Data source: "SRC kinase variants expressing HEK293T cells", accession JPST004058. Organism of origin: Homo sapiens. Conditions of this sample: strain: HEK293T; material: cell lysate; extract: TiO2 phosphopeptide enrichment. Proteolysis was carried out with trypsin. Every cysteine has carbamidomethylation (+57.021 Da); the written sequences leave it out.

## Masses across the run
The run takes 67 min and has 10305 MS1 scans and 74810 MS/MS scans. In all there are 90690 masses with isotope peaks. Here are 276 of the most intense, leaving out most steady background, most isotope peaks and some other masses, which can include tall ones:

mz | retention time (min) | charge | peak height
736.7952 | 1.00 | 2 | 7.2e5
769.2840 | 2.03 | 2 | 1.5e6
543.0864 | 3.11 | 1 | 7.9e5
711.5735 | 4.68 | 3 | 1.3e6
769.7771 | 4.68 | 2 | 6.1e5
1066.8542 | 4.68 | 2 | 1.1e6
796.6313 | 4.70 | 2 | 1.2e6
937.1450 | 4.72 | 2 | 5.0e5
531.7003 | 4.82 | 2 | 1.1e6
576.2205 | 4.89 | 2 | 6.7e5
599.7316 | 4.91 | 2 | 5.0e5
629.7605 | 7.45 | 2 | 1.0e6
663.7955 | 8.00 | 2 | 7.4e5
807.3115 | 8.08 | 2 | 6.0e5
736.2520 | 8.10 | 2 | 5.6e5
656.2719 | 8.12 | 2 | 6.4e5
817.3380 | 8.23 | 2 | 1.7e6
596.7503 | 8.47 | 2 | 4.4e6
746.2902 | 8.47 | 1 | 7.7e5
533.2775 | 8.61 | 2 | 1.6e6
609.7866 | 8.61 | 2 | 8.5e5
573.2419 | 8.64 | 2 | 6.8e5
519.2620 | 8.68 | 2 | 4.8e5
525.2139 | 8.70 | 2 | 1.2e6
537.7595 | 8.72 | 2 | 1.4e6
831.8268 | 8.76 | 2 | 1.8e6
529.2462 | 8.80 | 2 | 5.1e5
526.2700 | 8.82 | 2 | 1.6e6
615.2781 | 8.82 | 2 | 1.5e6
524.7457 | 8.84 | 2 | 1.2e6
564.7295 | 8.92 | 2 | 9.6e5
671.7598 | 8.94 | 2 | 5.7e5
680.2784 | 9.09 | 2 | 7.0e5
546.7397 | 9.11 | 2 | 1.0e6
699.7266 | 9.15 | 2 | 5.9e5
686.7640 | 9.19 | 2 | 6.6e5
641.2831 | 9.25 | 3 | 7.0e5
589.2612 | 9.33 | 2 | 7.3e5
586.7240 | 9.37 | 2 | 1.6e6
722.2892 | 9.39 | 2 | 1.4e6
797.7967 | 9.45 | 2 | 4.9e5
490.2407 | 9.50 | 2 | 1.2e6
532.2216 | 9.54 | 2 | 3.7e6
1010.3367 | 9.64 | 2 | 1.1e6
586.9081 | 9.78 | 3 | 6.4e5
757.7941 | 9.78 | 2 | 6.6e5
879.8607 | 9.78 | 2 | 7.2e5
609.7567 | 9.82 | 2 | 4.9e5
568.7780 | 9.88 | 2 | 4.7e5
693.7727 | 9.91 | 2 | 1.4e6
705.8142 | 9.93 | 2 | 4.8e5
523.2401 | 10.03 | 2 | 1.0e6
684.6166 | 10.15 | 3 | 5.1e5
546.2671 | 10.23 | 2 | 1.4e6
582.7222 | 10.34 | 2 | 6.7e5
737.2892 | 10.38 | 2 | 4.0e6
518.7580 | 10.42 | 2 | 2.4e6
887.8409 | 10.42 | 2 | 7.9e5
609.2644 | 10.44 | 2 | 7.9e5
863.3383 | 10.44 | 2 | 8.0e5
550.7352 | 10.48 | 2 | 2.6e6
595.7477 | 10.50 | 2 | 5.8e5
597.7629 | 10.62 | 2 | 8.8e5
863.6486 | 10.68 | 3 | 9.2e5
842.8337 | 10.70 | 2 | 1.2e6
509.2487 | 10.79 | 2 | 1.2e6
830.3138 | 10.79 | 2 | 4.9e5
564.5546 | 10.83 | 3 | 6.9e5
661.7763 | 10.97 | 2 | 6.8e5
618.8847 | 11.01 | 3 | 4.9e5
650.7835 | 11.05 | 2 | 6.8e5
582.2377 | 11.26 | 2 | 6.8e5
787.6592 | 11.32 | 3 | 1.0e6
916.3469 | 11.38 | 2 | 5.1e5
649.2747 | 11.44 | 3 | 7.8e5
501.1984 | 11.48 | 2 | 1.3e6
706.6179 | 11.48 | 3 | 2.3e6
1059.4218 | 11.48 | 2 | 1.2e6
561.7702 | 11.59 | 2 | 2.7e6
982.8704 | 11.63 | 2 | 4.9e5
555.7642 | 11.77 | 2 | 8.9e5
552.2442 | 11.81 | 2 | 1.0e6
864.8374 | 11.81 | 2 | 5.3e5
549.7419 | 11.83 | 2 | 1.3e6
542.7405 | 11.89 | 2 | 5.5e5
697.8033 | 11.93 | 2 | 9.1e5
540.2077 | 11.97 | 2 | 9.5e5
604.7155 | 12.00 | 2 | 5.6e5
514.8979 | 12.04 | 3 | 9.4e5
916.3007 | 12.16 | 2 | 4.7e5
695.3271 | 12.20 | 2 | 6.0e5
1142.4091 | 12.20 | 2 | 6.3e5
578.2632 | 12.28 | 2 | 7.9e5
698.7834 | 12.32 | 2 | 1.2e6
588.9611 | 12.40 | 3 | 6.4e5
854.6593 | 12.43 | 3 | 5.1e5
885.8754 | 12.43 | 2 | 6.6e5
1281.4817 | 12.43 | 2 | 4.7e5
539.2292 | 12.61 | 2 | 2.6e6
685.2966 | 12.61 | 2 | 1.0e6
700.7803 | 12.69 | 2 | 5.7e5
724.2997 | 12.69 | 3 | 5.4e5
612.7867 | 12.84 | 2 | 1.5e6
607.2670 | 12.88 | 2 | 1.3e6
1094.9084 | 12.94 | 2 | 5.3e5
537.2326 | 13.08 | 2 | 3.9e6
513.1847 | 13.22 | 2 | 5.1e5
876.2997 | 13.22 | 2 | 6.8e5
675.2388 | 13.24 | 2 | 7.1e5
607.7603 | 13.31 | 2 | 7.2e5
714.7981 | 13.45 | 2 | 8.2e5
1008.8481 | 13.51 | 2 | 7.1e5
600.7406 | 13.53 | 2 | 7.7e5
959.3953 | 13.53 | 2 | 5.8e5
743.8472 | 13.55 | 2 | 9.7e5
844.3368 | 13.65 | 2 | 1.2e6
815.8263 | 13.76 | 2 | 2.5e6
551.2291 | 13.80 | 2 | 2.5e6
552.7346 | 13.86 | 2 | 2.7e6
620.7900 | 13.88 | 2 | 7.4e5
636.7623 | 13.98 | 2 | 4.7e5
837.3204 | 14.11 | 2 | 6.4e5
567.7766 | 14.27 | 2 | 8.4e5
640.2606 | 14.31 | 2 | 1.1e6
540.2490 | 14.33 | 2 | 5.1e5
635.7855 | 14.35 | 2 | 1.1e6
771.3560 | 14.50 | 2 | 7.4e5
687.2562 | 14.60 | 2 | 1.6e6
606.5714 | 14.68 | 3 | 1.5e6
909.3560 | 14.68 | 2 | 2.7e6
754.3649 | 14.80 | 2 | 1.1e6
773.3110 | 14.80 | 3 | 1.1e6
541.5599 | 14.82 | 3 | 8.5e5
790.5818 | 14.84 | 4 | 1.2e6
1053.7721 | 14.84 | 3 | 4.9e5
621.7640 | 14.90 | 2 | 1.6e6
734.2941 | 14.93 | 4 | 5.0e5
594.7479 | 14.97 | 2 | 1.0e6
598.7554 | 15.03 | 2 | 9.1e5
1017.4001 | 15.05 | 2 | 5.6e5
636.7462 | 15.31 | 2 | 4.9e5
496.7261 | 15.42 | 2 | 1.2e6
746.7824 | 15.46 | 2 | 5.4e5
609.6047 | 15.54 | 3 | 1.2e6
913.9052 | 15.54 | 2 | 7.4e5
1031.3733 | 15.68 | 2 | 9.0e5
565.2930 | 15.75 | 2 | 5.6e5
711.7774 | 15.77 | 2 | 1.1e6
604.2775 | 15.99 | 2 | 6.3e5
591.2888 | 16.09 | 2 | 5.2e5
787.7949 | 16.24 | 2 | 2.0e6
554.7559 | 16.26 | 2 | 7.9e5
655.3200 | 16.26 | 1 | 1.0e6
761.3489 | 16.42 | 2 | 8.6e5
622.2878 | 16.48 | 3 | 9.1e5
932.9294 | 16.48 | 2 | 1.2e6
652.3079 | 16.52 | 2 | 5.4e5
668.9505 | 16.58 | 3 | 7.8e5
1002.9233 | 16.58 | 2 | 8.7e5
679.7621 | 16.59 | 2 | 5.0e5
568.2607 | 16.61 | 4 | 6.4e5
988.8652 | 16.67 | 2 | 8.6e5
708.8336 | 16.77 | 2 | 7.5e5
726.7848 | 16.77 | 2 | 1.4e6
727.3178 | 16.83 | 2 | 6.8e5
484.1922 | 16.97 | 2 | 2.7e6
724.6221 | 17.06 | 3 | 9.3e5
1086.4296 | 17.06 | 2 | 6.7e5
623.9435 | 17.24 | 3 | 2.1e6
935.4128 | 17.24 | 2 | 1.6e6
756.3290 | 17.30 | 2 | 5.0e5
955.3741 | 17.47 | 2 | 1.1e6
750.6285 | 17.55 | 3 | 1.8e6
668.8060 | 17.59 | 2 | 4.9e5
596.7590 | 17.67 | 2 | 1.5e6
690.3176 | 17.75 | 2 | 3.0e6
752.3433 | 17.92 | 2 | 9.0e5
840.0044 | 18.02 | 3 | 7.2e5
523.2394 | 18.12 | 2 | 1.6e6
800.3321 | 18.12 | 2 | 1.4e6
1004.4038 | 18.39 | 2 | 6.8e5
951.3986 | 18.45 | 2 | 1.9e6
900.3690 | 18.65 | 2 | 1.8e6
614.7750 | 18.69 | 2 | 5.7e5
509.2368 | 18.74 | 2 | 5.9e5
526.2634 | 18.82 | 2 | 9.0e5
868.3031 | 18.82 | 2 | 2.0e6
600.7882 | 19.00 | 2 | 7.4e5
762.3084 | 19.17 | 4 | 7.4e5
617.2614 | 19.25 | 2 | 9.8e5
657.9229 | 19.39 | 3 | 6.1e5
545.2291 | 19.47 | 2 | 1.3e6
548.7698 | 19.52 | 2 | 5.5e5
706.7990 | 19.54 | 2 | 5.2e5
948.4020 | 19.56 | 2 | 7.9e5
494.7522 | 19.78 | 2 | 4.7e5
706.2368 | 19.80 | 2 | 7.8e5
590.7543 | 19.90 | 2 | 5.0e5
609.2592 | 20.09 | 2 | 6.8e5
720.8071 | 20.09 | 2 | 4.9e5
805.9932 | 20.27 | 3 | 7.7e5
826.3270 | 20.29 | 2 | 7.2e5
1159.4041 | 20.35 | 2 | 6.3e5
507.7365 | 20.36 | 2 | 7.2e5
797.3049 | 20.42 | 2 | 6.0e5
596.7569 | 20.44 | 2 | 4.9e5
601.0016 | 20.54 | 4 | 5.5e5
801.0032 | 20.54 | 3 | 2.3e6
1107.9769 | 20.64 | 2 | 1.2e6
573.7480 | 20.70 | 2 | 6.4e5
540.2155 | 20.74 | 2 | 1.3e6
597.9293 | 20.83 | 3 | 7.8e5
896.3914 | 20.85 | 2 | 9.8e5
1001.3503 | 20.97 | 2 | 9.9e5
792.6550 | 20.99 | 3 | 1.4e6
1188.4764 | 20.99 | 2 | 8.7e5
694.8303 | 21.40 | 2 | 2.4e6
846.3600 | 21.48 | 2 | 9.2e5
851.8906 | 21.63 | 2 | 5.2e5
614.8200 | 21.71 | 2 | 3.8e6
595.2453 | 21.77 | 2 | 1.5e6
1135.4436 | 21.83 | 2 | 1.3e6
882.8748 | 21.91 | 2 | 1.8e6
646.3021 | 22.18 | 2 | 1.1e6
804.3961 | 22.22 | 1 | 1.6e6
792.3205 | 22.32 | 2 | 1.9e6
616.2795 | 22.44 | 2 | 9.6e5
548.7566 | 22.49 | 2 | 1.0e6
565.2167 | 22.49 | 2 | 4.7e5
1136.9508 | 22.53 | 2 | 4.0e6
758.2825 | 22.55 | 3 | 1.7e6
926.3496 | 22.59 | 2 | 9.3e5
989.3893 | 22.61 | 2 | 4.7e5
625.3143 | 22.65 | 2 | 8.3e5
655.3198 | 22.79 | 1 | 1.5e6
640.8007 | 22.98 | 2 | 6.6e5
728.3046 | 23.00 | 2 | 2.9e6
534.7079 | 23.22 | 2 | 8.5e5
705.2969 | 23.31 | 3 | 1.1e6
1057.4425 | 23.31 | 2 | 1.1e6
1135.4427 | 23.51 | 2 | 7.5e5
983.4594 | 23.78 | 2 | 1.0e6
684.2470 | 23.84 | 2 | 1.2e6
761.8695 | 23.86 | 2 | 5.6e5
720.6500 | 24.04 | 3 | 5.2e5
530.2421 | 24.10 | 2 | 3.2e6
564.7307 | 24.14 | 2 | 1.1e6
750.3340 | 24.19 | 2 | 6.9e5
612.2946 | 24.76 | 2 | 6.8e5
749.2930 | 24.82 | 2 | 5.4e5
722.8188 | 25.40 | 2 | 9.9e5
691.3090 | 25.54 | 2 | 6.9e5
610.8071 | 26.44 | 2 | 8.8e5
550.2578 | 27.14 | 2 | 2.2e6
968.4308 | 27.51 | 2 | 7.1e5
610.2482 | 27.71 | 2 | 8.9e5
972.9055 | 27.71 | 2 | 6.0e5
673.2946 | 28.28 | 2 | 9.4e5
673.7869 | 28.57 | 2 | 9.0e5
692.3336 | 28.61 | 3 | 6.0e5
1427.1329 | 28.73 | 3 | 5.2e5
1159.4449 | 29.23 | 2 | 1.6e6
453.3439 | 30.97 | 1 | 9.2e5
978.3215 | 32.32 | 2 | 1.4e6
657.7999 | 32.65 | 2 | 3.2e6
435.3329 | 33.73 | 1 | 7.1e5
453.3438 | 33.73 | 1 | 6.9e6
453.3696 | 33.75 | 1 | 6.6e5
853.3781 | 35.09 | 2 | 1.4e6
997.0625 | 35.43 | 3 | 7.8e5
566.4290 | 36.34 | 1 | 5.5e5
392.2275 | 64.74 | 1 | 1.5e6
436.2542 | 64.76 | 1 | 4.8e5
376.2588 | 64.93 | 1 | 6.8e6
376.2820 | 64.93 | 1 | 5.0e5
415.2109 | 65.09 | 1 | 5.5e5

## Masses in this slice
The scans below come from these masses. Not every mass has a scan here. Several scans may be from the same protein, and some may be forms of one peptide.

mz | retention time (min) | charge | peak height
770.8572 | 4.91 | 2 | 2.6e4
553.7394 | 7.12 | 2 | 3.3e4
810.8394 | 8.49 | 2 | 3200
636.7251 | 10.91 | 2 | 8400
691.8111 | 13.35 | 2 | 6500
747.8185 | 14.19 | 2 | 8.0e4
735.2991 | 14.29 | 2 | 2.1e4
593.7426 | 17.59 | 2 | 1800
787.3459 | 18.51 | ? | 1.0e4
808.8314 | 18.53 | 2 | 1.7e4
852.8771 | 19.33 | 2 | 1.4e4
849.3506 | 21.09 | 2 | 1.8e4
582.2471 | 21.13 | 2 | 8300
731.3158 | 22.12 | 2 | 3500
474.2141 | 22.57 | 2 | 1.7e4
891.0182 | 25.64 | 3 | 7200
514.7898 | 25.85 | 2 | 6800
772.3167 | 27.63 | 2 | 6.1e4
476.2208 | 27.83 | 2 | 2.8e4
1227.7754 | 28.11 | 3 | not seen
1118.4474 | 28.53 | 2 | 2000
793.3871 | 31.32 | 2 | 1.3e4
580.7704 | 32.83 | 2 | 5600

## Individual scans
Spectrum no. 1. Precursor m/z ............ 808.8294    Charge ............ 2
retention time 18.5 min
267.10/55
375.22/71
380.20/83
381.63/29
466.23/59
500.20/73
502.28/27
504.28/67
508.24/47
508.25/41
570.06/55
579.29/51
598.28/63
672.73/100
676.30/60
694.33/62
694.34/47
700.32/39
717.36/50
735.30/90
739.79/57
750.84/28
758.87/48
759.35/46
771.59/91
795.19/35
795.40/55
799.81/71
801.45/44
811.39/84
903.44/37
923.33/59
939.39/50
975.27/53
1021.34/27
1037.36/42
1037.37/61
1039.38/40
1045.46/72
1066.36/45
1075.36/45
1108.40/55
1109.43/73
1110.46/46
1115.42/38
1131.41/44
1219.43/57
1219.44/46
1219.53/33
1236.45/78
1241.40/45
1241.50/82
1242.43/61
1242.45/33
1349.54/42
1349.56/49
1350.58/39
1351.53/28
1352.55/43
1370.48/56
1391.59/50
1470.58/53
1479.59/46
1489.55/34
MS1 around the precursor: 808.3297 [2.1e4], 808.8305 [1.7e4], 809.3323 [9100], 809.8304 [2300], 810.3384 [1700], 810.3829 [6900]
Sequence: no peptide assigned

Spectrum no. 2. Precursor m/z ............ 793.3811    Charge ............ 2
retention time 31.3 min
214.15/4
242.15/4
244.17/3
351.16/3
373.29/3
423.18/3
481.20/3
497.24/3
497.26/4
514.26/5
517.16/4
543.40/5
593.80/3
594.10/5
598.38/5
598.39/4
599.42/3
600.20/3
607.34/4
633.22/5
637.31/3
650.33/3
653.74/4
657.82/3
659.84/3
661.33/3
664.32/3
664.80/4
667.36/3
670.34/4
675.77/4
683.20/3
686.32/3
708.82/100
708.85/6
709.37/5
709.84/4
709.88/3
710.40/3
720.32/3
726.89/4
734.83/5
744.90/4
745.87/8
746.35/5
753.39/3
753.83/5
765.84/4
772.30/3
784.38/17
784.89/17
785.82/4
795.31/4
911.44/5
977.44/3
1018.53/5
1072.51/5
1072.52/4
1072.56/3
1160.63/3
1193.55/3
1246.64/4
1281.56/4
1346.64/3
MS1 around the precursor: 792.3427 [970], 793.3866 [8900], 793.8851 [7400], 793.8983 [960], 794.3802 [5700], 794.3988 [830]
Sequence: QISGQYSGS(ph)PQLLK
How sure: weak, 55%
Next best: QISGQYS(ph)GSPQLLK (very weak, 30%)
These differ only in where the modification sits.
From: Dedicator of cytokinesis protein 7 (DOCK7, Q96N67)
Fragment annotation under the best match:
| m/z | ion |
|---|---|
| 214.15 | a2 |
| 242.15 | b2 |
| 373.29 | y3 |
| 497.24 | b5-NH3 |
| 514.26 | b5 |
| 598.39 | y5 |
| 746.35 | b7-H2O |
| 784.38 | parent-H2O++ |
| 1072.51 | y9 |
| 1246.64 | y12-H3PO4 |

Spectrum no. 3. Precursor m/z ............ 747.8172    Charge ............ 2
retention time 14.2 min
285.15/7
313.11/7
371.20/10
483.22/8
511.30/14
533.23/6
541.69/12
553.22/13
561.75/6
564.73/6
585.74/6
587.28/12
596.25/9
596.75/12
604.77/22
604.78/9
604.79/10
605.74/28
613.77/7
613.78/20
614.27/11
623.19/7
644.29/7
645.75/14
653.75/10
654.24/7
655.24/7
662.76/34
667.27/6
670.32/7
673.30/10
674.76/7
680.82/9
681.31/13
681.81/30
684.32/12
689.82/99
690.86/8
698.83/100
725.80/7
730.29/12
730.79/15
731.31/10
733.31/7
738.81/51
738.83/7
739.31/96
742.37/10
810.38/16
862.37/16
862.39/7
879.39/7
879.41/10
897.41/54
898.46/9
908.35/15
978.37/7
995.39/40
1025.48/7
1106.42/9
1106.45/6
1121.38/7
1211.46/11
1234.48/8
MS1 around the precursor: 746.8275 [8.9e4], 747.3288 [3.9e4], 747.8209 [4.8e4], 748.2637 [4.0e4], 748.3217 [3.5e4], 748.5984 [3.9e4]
Sequence: GLNSQSS(ph)DDHLNK
How sure: very strong, 99%
Next best: none
From: Nuclear envelope pore membrane protein POM 121 (POM121, Q96HA1) (or a close relative)
Fragment annotation:
| m/z | ion |
|---|---|
| 285.15 | b3 |
| 483.22 | b5-NH3 |
| 511.30 | y4 |
| 553.22 | y9-H2O++ |
| 587.28 | b6 |
| 605.74 | y10++ |
| 613.78 | y11-H3PO4++ |
| 653.75 | y11-H2O++ |
| 654.24 | y11-NH3++ |
| 662.76 | y11++ |
| 670.32 | y12-H3PO4++ |
| 674.76 | b12++ |
| 698.83 | parent-H3PO4++ |
| 738.81 | parent-H2O++ |
| 739.31 | parent-NH3++ |
| 810.38 | y7-H3PO4 |
| 897.41 | y8-H3PO4 |
| 908.35 | y7 |
| 978.37 | y8-NH3 |
| 995.39 | y8 |
| 1025.48 | y9-H3PO4 |
| 1106.42 | y9-NH3 |
| 1121.38 | b10 |
| 1234.48 | b11 |

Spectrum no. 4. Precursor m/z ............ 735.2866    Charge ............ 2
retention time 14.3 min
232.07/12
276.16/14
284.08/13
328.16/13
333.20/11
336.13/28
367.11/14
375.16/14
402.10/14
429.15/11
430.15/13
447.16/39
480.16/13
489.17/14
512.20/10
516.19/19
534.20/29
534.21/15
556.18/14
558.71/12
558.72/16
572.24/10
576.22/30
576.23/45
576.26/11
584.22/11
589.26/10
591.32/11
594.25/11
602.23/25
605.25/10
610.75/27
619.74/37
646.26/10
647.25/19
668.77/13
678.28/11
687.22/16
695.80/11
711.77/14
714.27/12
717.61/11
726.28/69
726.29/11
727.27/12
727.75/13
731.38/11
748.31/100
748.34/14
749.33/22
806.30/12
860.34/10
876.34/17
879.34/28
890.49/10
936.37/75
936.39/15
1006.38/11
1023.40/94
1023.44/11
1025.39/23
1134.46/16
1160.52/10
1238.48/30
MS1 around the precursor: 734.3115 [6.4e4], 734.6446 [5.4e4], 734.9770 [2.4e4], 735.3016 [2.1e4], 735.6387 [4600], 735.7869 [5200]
Sequence: CASQSGMTAY(ph)GTR
How sure: very strong, 99%
Next best: none
From: Calponin-2 (CNN2, Q99439)
Fragment annotation:
| m/z | ion |
|---|---|
| 232.07 | b2 |
| 276.16 | y2 |
| 402.10 | Y(ph)GT internal |
| 429.15 | b4-H2O |
| 447.16 | b4 |
| 512.20 | y9++ |
| 516.19 | b5-H2O |
| 534.20 | b5 |
| 576.22 | y4 |
| 576.23 | y10++ |
| 610.75 | y11-H2O++ |
| 619.74 | y11++ |
| 646.26 | y12-H2O++ |
| 647.25 | y5 |
| 726.28 | parent-H2O++ |
| 748.31 | y6 |
| 876.34 | b9-H2O |
| 879.34 | y7 |
| 936.37 | y8 |
| 1006.38 | y9-NH3 |
| 1023.40 | y9 |
| 1238.48 | y11 |

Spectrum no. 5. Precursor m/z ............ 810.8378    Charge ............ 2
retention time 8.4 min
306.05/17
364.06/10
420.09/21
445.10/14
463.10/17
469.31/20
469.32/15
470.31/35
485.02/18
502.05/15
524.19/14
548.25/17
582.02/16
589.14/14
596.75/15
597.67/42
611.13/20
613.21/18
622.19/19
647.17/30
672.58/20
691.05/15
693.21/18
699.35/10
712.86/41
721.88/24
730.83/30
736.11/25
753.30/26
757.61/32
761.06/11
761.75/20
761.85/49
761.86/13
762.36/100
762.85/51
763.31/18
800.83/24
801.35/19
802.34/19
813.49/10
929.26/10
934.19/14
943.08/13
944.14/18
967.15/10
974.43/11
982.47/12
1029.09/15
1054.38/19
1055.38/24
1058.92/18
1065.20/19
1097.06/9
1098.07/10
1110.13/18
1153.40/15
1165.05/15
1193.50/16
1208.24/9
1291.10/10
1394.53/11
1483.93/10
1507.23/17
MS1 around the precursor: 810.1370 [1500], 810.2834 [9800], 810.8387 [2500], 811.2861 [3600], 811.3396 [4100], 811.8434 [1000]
Sequence: RAS(ph)EDTTSGS(ph)PPKK
How sure: weak, 40%
Next best: RAS(ph)EDTTS(ph)GSPPKK (very weak, 10%); RAS(ph)EDT(ph)TSGSPPKK (very weak, 5%); something else (weak, 45%)
These differ only in where the modification sits.
From: Apoptosis inhibitor 5 (API5, Q9BZZ5), if the peptide is right
Fragment annotation under the best match:
| m/z | ion |
|---|---|
| 469.32 | y4 |
| 524.19 | b4 |
| 622.19 | b5-NH3 |
| 761.85 | parent-H3PO4++ |
| 762.36 | y7-H2O |
| 982.47 | y9 |
| 1054.38 | b10-H3PO4 |
| 1055.38 | b10-H3PO4 isotope |

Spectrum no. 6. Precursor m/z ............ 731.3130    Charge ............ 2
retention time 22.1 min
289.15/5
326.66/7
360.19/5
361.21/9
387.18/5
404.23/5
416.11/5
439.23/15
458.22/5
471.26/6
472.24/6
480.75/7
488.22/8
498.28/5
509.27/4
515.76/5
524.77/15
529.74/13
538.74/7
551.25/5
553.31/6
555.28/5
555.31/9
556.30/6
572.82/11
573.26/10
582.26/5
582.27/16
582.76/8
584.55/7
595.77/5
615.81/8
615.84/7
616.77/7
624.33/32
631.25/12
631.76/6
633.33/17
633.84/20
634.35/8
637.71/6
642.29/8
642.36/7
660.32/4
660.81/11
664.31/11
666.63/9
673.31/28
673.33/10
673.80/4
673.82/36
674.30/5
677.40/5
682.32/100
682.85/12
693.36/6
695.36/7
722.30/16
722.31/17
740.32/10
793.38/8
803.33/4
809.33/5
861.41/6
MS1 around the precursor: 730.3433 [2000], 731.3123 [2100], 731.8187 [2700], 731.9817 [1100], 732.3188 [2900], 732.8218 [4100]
Sequence: LSSTS(ph)LAS(ph)GHSVR
How sure: strong, 90%
Next best: none
From: Serine/threonine-protein kinase D2 (PRKD2, Q9BZL6)
Fragment annotation:
| m/z | ion |
|---|---|
| 361.21 | y3 |
| 458.22 | b5-H3PO4 |
| 488.22 | y9-H3PO4++ |
| 498.28 | y4 |
| 538.74 | y10-H3PO4++ |
| 582.26 | y11-H3PO4++ |
| 631.25 | y11++ |
| 682.32 | parent-H3PO4++ |
| 695.36 | y7-H3PO4 |
| 722.30 | y6 |
| 722.31 | parent-H2O++ |
| 740.32 | b7 |
| 809.33 | b8-H3PO4 |

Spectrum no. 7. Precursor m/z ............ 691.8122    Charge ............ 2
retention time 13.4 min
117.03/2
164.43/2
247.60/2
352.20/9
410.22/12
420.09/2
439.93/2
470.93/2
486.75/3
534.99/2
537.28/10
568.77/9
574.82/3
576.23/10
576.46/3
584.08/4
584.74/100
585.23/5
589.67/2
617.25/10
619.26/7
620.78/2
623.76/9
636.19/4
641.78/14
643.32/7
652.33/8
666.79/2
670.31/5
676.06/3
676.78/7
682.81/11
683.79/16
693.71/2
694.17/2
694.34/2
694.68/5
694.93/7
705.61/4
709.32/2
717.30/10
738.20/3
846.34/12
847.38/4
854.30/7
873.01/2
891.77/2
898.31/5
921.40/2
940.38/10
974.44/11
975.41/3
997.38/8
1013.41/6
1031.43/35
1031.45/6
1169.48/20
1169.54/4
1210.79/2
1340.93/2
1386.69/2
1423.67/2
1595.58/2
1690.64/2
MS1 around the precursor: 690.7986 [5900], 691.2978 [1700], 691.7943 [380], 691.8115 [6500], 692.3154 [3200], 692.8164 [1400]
Sequence: TLHGQETY(ph)TPR
How sure: strong, 90%
Next best: none
From: Protein misato homolog 1 (MSTO1, Q9BUK6)
Fragment annotation:
| m/z | ion |
|---|---|
| 352.20 | b3 |
| 537.28 | b5 |
| 576.23 | y9-NH3++ |
| 584.74 | y9++ |
| 682.81 | parent-H2O++ |
| 717.30 | y5 |
| 846.34 | y6 |
| 1013.41 | y8-H2O |
| 1031.43 | y8 |

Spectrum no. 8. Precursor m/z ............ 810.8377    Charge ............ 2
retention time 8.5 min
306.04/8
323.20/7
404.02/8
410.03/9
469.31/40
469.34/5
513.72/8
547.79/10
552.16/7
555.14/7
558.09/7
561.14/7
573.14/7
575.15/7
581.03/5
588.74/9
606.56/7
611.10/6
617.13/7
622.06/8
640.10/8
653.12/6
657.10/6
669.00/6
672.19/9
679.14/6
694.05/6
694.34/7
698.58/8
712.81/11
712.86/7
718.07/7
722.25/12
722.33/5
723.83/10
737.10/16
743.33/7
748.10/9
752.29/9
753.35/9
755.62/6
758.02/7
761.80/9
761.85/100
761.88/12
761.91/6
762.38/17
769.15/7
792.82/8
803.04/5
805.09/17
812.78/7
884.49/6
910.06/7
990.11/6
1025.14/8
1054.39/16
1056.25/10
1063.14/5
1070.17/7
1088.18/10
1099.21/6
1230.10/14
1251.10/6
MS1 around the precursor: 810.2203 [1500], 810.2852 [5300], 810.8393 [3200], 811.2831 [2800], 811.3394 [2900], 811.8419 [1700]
Sequence: RAS(ph)EDTTSGS(ph)PPKK
How sure: weak, 45%
Next best: RAS(ph)EDTTS(ph)GSPPKK (very weak, 5%); something else (weak, 50%)
These differ only in where the modification sits.
From: Apoptosis inhibitor 5 (API5, Q9BZZ5), if the peptide is right
Fragment annotation under the best match:
| m/z | ion |
|---|---|
| 469.31 | y4 |
| 722.25 | b6-H2O |
| 743.33 | b7-H3PO4 |
| 761.85 | parent-H3PO4++ |
| 884.49 | y9-H3PO4 |
| 1054.39 | b10-H3PO4 |

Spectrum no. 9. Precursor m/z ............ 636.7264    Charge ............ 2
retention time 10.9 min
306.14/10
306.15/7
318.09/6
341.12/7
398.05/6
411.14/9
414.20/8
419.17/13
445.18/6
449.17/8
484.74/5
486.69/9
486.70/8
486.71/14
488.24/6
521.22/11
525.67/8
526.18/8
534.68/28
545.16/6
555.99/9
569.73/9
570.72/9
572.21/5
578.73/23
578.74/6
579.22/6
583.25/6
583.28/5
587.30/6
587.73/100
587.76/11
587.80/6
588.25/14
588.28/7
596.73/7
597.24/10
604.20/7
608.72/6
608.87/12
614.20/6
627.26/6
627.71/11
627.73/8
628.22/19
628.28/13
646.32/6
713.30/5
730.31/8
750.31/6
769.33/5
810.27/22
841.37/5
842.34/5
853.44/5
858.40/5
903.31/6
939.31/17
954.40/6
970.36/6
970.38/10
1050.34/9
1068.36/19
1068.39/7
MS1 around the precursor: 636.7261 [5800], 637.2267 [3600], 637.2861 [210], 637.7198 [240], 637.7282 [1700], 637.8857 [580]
Sequence: GFEEEHKDS(ph)D
How sure: very strong, 99%
Next best: none
From: Splicing factor 3B subunit 2 (SF3B2, Q13435)
Fragment annotation:
| m/z | ion |
|---|---|
| 306.14 | a3 |
| 318.09 | y3-H3PO4 |
| 341.12 | y5++ |
| 398.05 | y3-H2O |
| 445.18 | b4-H2O |
| 486.71 | b8++ |
| 521.22 | b9-H3PO4++ |
| 525.67 | y8-H2O++ |
| 526.18 | y8-NH3++ |
| 534.68 | y8++ |
| 583.25 | y5-H3PO4 |
| 587.73 | parent-H3PO4++ |
| 627.71 | parent-H2O++ |
| 628.22 | parent-NH3++ |
| 810.27 | y6 |
| 939.31 | y7 |
| 954.40 | b8-H2O |
| 970.38 | y8-H3PO4 |
| 1050.34 | y8-H2O |
| 1068.36 | y8 |

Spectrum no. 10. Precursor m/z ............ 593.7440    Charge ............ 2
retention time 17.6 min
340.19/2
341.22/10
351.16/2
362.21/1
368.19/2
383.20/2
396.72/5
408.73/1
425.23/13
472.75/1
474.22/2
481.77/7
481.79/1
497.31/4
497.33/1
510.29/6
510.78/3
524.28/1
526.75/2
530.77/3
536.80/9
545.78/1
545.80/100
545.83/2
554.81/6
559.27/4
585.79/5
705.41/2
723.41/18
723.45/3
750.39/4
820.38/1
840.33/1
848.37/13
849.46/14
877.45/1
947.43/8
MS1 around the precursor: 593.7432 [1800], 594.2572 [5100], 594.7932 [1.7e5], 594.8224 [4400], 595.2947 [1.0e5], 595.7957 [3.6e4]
Sequence: GSTTTY(ph)SSFR
How sure: very weak, 15%
Next best: GSTTTYS(ph)SFR (very weak, 15%); GSTTT(ph)YSSFR (very weak, 15%); GSTTTYSS(ph)FR (very weak, 10%); something else (weak, 45%)
These differ only in where the modification sits.
From: Transcription factor TFIIIB component B'' homolog (BDP1, A6H8Y1), if the peptide is right
Fragment annotation under the best match:
| m/z | ion |
|---|---|
| 840.33 | y6 |

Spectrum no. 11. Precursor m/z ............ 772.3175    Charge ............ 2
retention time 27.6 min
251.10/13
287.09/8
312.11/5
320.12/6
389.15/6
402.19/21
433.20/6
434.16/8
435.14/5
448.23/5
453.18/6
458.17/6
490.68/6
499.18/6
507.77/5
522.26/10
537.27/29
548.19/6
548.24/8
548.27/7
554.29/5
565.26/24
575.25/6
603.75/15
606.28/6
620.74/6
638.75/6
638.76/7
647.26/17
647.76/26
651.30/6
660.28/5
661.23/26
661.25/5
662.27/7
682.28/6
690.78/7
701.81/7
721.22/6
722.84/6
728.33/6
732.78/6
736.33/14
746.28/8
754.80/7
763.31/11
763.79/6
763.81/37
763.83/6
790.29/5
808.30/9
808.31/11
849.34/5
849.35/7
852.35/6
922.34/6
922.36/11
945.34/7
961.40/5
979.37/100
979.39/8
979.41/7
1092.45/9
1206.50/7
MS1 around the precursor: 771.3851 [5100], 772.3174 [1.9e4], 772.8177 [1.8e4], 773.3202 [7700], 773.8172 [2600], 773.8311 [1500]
Sequence: YSSNLGNFNY(ph)ER
How sure: very strong, 99%
Next best: none
From: a variant or close relative of Apoptosis inhibitor 5 (API5, Q9BZZ5)
Fragment annotation:
| m/z | ion |
|---|---|
| 251.10 | b2 |
| 402.19 | SSNL internal |
| 434.16 | b4-H2O |
| 435.14 | b4-NH3 |
| 537.27 | a5 |
| 548.24 | b5-NH3 |
| 565.26 | b5 |
| 603.75 | y9++ |
| 638.75 | y10-NH3++ |
| 647.26 | y10++ |
| 647.76 | y10++ isotope |
| 661.23 | y4 |
| 682.28 | y11-NH3++ |
| 690.78 | y11++ |
| 736.33 | b7 |
| 763.31 | parent-H2O++ |
| 763.81 | parent-NH3++ |
| 790.29 | y5-H2O |
| 808.30 | y5 |
| 922.34 | y6 |
| 979.37 | y7 |
| 979.41 | b9-H2O |
| 1092.45 | y8 |
| 1206.50 | y9 |

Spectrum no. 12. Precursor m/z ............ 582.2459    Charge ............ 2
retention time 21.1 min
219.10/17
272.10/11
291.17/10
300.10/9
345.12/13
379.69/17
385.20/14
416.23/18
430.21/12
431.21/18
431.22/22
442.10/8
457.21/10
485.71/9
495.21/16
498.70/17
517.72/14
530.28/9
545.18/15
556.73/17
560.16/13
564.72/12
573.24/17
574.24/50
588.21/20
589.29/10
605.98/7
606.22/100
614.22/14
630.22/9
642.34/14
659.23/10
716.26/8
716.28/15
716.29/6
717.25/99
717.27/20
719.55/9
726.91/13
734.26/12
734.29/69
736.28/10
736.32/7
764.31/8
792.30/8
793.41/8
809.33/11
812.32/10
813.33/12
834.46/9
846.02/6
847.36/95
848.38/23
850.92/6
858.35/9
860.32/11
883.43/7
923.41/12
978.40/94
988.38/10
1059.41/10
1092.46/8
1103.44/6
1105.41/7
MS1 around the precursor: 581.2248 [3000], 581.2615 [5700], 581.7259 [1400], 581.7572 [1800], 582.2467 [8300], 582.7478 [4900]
Sequence: ANMLQEY(ph)SK
How sure: very strong, 99%
Next best: none
From: Zinc finger protein 148 (ZNF148, Q9UQR1)
Fragment annotation:
| m/z | ion |
|---|---|
| 300.10 | b3-NH3 |
| 430.21 | b4 |
| 573.24 | parent-H2O++ |
| 588.21 | y4-H2O |
| 606.22 | y4 |
| 716.26 | y5-H2O |
| 717.25 | y5-NH3 |
| 734.29 | y5 |
| 847.36 | y6 |
| 978.40 | y7 |
| 1092.46 | y8 |

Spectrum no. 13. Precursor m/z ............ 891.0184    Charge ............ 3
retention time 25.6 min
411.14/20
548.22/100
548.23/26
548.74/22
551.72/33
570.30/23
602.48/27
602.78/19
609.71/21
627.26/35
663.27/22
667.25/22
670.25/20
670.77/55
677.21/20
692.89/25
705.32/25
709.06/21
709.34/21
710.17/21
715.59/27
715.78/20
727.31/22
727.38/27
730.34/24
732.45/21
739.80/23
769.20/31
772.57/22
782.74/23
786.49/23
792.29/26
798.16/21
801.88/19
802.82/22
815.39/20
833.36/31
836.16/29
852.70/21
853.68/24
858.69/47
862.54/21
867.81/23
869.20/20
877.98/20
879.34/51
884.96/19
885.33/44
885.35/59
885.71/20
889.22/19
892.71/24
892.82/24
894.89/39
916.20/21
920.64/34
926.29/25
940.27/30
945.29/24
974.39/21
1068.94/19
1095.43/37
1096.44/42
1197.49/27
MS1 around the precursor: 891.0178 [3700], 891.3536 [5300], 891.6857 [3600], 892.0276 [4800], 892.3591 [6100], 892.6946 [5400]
Sequence: no confident match

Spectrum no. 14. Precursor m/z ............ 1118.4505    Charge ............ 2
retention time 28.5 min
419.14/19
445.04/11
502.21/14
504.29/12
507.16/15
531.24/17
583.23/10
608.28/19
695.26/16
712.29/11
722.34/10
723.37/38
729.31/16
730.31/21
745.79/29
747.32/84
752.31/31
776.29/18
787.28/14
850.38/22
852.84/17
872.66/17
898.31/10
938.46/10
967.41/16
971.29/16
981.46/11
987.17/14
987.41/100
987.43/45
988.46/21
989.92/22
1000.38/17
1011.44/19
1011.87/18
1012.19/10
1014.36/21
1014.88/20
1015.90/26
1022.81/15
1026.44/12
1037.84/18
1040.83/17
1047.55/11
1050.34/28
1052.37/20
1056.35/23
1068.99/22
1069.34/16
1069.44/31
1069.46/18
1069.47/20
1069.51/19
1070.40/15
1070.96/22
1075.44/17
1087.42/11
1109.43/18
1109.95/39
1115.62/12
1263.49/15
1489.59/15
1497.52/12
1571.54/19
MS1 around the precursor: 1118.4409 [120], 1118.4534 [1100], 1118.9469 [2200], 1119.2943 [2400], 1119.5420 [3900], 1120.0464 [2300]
Sequence: SESDLSQPES(ph)DEEGYALSGR
How sure: strong, 90%
Next best: none
From: Probable E3 ubiquitin-protein ligase HERC1 (HERC1, Q15751)
Fragment annotation:
| m/z | ion |
|---|---|
| 419.14 | b4 |
| 723.37 | y7 |
| 729.31 | b7-H2O |
| 747.32 | b7 |
| 852.84 | y15++ |
| 981.46 | y9 |
| 1069.46 | parent-H3PO4++ |
| 1109.43 | parent-H2O++ |
| 1109.95 | parent-NH3++ |
| 1263.49 | y11 |
| 1489.59 | y13 |

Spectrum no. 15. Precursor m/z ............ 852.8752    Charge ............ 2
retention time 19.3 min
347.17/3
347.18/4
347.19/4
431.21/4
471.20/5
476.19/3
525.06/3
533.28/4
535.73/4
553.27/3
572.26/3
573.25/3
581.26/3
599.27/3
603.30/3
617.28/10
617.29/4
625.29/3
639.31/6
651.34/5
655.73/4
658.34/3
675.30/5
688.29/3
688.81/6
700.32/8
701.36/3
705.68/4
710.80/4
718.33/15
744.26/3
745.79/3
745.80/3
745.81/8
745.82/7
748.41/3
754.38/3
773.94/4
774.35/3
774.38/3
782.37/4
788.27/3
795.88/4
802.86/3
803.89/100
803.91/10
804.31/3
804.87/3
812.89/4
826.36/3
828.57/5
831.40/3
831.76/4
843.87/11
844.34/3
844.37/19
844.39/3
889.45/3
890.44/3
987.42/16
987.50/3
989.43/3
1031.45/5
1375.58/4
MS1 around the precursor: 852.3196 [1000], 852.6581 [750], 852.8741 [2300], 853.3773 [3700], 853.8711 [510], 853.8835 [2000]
Sequence: TLDTGETPSETKMS(ph)K
How sure: strong, 95%
Next best: none
From: CCR4-NOT transcription complex subunit 11 (CNOT11, Q9UKZ1)
Fragment annotation:
| m/z | ion |
|---|---|
| 347.18 | y3-H3PO4 |
| 431.21 | b4 |
| 535.73 | y9-H2O++ |
| 573.25 | y4 |
| 599.27 | b6-H2O |
| 617.28 | b6 |
| 639.31 | y12-H3PO4++ |
| 688.29 | y12++ |
| 700.32 | b7-H2O |
| 718.33 | b7 |
| 745.81 | y13++ |
| 803.89 | parent-H3PO4++ |
| 843.87 | parent-H2O++ |
| 844.37 | parent-NH3++ |
| 889.45 | y8-H3PO4 |
| 987.42 | y8 |
| 1031.45 | b10 |
| 1375.58 | y12 |

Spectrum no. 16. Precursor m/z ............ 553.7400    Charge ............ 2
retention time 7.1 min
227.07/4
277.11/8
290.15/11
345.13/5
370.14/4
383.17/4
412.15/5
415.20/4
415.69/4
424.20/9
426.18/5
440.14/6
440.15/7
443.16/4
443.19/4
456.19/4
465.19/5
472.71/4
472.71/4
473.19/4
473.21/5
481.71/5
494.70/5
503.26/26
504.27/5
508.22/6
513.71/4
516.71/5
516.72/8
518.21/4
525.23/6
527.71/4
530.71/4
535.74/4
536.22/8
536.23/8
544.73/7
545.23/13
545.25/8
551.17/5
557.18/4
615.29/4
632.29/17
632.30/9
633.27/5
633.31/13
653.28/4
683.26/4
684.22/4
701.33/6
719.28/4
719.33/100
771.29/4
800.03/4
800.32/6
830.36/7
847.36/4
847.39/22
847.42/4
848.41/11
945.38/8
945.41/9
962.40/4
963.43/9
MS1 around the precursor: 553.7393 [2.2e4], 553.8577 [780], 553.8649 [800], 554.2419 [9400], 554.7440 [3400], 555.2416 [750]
Sequence: none found

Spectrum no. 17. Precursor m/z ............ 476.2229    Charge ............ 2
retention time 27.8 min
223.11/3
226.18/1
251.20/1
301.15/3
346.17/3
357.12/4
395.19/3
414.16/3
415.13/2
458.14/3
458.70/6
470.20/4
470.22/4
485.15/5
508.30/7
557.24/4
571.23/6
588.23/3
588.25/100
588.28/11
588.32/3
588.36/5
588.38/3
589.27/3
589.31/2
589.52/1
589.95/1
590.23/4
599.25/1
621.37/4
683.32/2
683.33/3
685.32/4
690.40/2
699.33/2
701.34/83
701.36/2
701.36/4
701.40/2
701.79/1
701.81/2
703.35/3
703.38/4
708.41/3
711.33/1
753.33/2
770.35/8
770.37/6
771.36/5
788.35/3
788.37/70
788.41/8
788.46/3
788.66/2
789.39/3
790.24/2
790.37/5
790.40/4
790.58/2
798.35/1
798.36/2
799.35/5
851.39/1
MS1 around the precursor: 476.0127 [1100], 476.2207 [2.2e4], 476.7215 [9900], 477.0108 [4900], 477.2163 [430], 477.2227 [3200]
Sequence: YSIIY(ph)GR
How sure: strong, 95%
Next best: none
From: NGFI-A-binding protein 2 (NAB2, Q15742)
Fragment annotation:
| m/z | ion |
|---|---|
| 223.11 | a2 |
| 346.17 | b3-H2O |
| 458.14 | y3-NH3 |
| 470.20 | IIY(ph) internal |
| 557.24 | SIIY(ph) internal |
| 571.23 | y4-NH3 |
| 588.25 | y4 |
| 701.34 | y5 |
| 770.35 | y6-H2O |
| 788.37 | y6 |

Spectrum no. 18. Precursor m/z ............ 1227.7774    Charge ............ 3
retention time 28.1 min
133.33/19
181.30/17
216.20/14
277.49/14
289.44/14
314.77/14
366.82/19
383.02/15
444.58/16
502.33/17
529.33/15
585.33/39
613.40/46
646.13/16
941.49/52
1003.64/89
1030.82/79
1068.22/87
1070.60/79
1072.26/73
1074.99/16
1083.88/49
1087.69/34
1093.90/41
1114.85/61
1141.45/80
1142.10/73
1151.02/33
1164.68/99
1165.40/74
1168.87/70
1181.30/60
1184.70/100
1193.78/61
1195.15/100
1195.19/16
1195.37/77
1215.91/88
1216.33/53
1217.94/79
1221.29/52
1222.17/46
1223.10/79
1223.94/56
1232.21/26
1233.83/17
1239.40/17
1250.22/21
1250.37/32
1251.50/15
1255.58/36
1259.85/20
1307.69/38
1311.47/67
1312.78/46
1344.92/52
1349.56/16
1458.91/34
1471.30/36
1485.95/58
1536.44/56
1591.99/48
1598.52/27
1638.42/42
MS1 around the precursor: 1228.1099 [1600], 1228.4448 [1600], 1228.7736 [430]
Sequence: not identified

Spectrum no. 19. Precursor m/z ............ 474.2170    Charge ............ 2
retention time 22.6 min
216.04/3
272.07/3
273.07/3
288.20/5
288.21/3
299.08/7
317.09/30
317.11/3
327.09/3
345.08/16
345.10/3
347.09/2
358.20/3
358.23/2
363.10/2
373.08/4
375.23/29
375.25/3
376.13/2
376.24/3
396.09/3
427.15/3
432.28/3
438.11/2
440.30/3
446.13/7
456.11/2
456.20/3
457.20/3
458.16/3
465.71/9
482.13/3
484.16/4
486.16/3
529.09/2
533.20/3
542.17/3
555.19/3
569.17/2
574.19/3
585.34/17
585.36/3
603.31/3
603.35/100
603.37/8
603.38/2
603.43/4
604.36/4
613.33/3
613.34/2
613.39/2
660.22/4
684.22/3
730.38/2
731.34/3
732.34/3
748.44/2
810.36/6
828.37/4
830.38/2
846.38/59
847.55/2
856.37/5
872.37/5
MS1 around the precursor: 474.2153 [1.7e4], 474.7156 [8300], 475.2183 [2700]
Sequence: TY(ph)EVSLR
How sure: strong, 90%
Next best: none
From: DNA damage-binding protein 1 (DDB1, Q16531)
Fragment annotation:
| m/z | ion |
|---|---|
| 288.20 | y2 |
| 317.09 | a2 |
| 345.08 | b2 |
| 373.08 | Y(ph)E internal |
| 375.23 | y3 |
| 446.13 | a3 |
| 456.11 | b3-H2O |
| 465.71 | parent-NH3++ |
| 555.19 | b4-H2O |
| 585.34 | y5-H2O |
| 603.35 | y5 |
| 660.22 | b5 |
| 828.37 | y6-H2O |
| 846.38 | y6 |

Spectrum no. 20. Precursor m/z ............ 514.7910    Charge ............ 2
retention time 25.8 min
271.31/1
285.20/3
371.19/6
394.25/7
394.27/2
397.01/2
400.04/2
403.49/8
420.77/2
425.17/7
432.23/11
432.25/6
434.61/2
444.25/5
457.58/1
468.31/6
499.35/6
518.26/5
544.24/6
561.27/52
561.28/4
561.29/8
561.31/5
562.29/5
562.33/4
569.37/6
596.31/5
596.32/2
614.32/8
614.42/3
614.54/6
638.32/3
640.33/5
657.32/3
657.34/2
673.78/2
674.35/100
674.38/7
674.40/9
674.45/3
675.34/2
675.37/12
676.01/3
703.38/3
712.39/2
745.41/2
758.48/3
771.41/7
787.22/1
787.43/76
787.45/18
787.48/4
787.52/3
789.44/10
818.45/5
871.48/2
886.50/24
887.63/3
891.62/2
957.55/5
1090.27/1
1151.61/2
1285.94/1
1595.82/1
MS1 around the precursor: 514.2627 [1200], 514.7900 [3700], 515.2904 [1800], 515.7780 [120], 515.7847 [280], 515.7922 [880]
Sequence: AAVLLEQER
How sure: very strong, 99%
Next best: none
From: Splicing factor 3B subunit 2 (SF3B2, Q13435)
Fragment annotation:
| m/z | ion |
|---|---|
| 371.19 | LEQ internal |
| 432.23 | y3 |
| 468.31 | b5 |
| 544.24 | y4-NH3 |
| 561.27 | y4 |
| 657.32 | y5-NH3 |
| 674.35 | y5 |
| 787.43 | y6 |
| 886.50 | y7 |
| 957.55 | y8 |

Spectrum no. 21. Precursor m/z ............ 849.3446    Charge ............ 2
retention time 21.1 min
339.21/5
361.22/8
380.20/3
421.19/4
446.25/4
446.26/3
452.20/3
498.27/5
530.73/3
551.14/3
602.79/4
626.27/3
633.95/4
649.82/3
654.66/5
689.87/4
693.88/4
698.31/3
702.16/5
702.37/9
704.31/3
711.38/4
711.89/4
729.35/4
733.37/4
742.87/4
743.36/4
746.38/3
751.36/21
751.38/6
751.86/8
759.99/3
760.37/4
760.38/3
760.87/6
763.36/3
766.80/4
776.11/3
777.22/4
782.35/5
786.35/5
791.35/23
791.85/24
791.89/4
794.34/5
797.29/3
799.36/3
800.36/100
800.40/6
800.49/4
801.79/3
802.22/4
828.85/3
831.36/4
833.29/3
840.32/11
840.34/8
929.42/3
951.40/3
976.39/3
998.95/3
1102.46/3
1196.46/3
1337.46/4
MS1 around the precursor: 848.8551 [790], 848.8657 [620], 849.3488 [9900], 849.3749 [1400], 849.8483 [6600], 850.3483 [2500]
Sequence: RLS(ph)STS(ph)LAS(ph)GHSVR
How sure: very weak, 15%
Next best: RLS(ph)S(ph)TSLAS(ph)GHSVR (very weak, 10%); RLS(ph)ST(ph)SLAS(ph)GHSVR (very weak, 5%); something else (moderate, 70%)
These differ only in where the modification sits.
From: Serine/threonine-protein kinase D2 (PRKD2, Q9BZL6), if the peptide is right
Fragment annotation under the best match:
| m/z | ion |
|---|---|
| 339.21 | b3-H3PO4 |
| 361.22 | y3 |
| 498.27 | y4 |
| 800.36 | parent-H3PO4++ |
| 840.34 | parent-H2O++ |
| 976.39 | b8 |
| 1337.46 | b11 |

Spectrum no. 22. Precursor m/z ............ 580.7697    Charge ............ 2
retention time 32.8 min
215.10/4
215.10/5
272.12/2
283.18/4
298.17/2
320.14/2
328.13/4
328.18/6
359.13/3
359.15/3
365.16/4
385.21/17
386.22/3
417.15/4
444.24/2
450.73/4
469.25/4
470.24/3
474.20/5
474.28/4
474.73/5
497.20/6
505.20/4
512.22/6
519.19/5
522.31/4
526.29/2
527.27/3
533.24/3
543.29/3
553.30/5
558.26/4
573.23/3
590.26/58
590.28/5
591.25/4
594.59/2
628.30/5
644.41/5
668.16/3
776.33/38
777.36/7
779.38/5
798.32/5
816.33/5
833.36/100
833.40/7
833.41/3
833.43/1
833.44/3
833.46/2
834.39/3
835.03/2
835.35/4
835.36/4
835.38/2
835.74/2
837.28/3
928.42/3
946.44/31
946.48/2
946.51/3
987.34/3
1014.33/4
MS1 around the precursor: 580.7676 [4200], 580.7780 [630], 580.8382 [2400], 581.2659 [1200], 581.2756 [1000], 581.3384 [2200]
Sequence: DVLGWGENDR
How sure: very strong, 99%
Next best: none
From: Serine/threonine-protein phosphatase PP1-gamma catalytic subunit (PPP1CC, P36873)
Fragment annotation:
| m/z | ion |
|---|---|
| 215.10 | b2 |
| 385.21 | b4 |
| 533.24 | y4 |
| 573.23 | y5-NH3 |
| 590.26 | y5 |
| 776.33 | y6 |
| 816.33 | y7-NH3 |
| 833.36 | y7 |
| 928.42 | y8-H2O |
| 946.44 | y8 |

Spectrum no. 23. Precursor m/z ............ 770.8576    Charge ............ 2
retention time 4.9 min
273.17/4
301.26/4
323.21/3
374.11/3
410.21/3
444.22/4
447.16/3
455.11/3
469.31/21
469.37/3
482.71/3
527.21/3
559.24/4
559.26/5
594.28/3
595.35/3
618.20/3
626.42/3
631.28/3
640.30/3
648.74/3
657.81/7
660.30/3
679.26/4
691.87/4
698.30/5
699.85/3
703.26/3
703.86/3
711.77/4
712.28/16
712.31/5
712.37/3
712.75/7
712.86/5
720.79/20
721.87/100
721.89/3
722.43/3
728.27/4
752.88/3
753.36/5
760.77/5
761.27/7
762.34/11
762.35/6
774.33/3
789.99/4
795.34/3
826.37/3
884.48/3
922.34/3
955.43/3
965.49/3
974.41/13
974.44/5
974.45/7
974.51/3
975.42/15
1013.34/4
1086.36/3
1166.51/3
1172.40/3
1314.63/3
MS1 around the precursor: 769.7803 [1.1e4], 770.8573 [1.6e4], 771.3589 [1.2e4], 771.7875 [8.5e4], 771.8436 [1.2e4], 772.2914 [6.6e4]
Sequence: RASEDTTSGS(ph)PPKK
How sure: moderate, 80%
Next best: RASEDTTS(ph)GSPPKK (very weak, 10%); something else (very weak, 10%)
These differ only in where the modification sits.
From: Apoptosis inhibitor 5 (API5, Q9BZZ5)
Fragment annotation under the best match:
| m/z | ion |
|---|---|
| 323.21 | PPK internal |
| 444.22 | b4 |
| 469.31 | y4 |
| 559.24 | b5 |
| 595.35 | y6-H3PO4 |
| 660.30 | b6 |
| 721.87 | parent-H3PO4++ |
| 762.34 | parent-NH3++ |
| 762.35 | y7-H2O |
| 884.48 | y9-H3PO4 |
| 974.41 | b10-H3PO4 |

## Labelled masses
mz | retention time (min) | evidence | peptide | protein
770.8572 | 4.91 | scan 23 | RASEDTTSGS(ph)PPKK (site uncertain) | API5
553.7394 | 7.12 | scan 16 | not assigned | -
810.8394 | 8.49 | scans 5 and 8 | RAS(ph)EDTTSGS(ph)PPKK (only a guess) | API5, if the peptide is right
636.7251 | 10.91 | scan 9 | GFEEEHKDS(ph)D | SF3B2
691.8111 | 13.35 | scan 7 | TLHGQETY(ph)TPR | MSTO1
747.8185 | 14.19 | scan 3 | GLNSQSS(ph)DDHLNK | POM121 (or a close relative)
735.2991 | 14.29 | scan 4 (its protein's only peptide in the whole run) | CASQSGMTAY(ph)GTR | CNN2 (rests on one peptide)
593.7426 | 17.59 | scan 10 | GSTTTY(ph)SSFR (only a guess) | BDP1, if the peptide is right
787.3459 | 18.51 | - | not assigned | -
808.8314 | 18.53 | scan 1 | not assigned | -
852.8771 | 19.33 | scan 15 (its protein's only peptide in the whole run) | TLDTGETPSETKMS(ph)K | CNOT11 (rests on one peptide)
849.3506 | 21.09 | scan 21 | RLS(ph)STS(ph)LAS(ph)GHSVR (only a guess) | PRKD2, if the peptide is right
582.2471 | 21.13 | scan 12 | ANMLQEY(ph)SK | ZNF148
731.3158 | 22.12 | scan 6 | LSSTS(ph)LAS(ph)GHSVR | PRKD2
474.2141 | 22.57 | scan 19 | TY(ph)EVSLR | DDB1
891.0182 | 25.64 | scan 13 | not assigned | -
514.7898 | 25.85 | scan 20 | AAVLLEQER | SF3B2
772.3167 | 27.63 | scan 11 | YSSNLGNFNY(ph)ER | a variant or close relative of API5
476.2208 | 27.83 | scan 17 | YSIIY(ph)GR | NAB2
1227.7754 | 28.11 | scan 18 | not assigned | -
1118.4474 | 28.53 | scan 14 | SESDLSQPES(ph)DEEGYALSGR | HERC1
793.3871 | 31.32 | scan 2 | QISGQYSGS(ph)PQLLK (site uncertain) | DOCK7
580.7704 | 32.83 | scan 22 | DVLGWGENDR | PPP1CC

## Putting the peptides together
- Scans 9 and 20: 2 peptides of Splicing factor 3B subunit 2 (SF3B2, Q13435). These scans cover residues 184-192 and 423-432 of its 895 residues.
- Scans 11 and 23: 2 peptides of Apoptosis inhibitor 5 (API5, Q9BZZ5) or of its close relatives. Scans 5 and 8 may belong here too.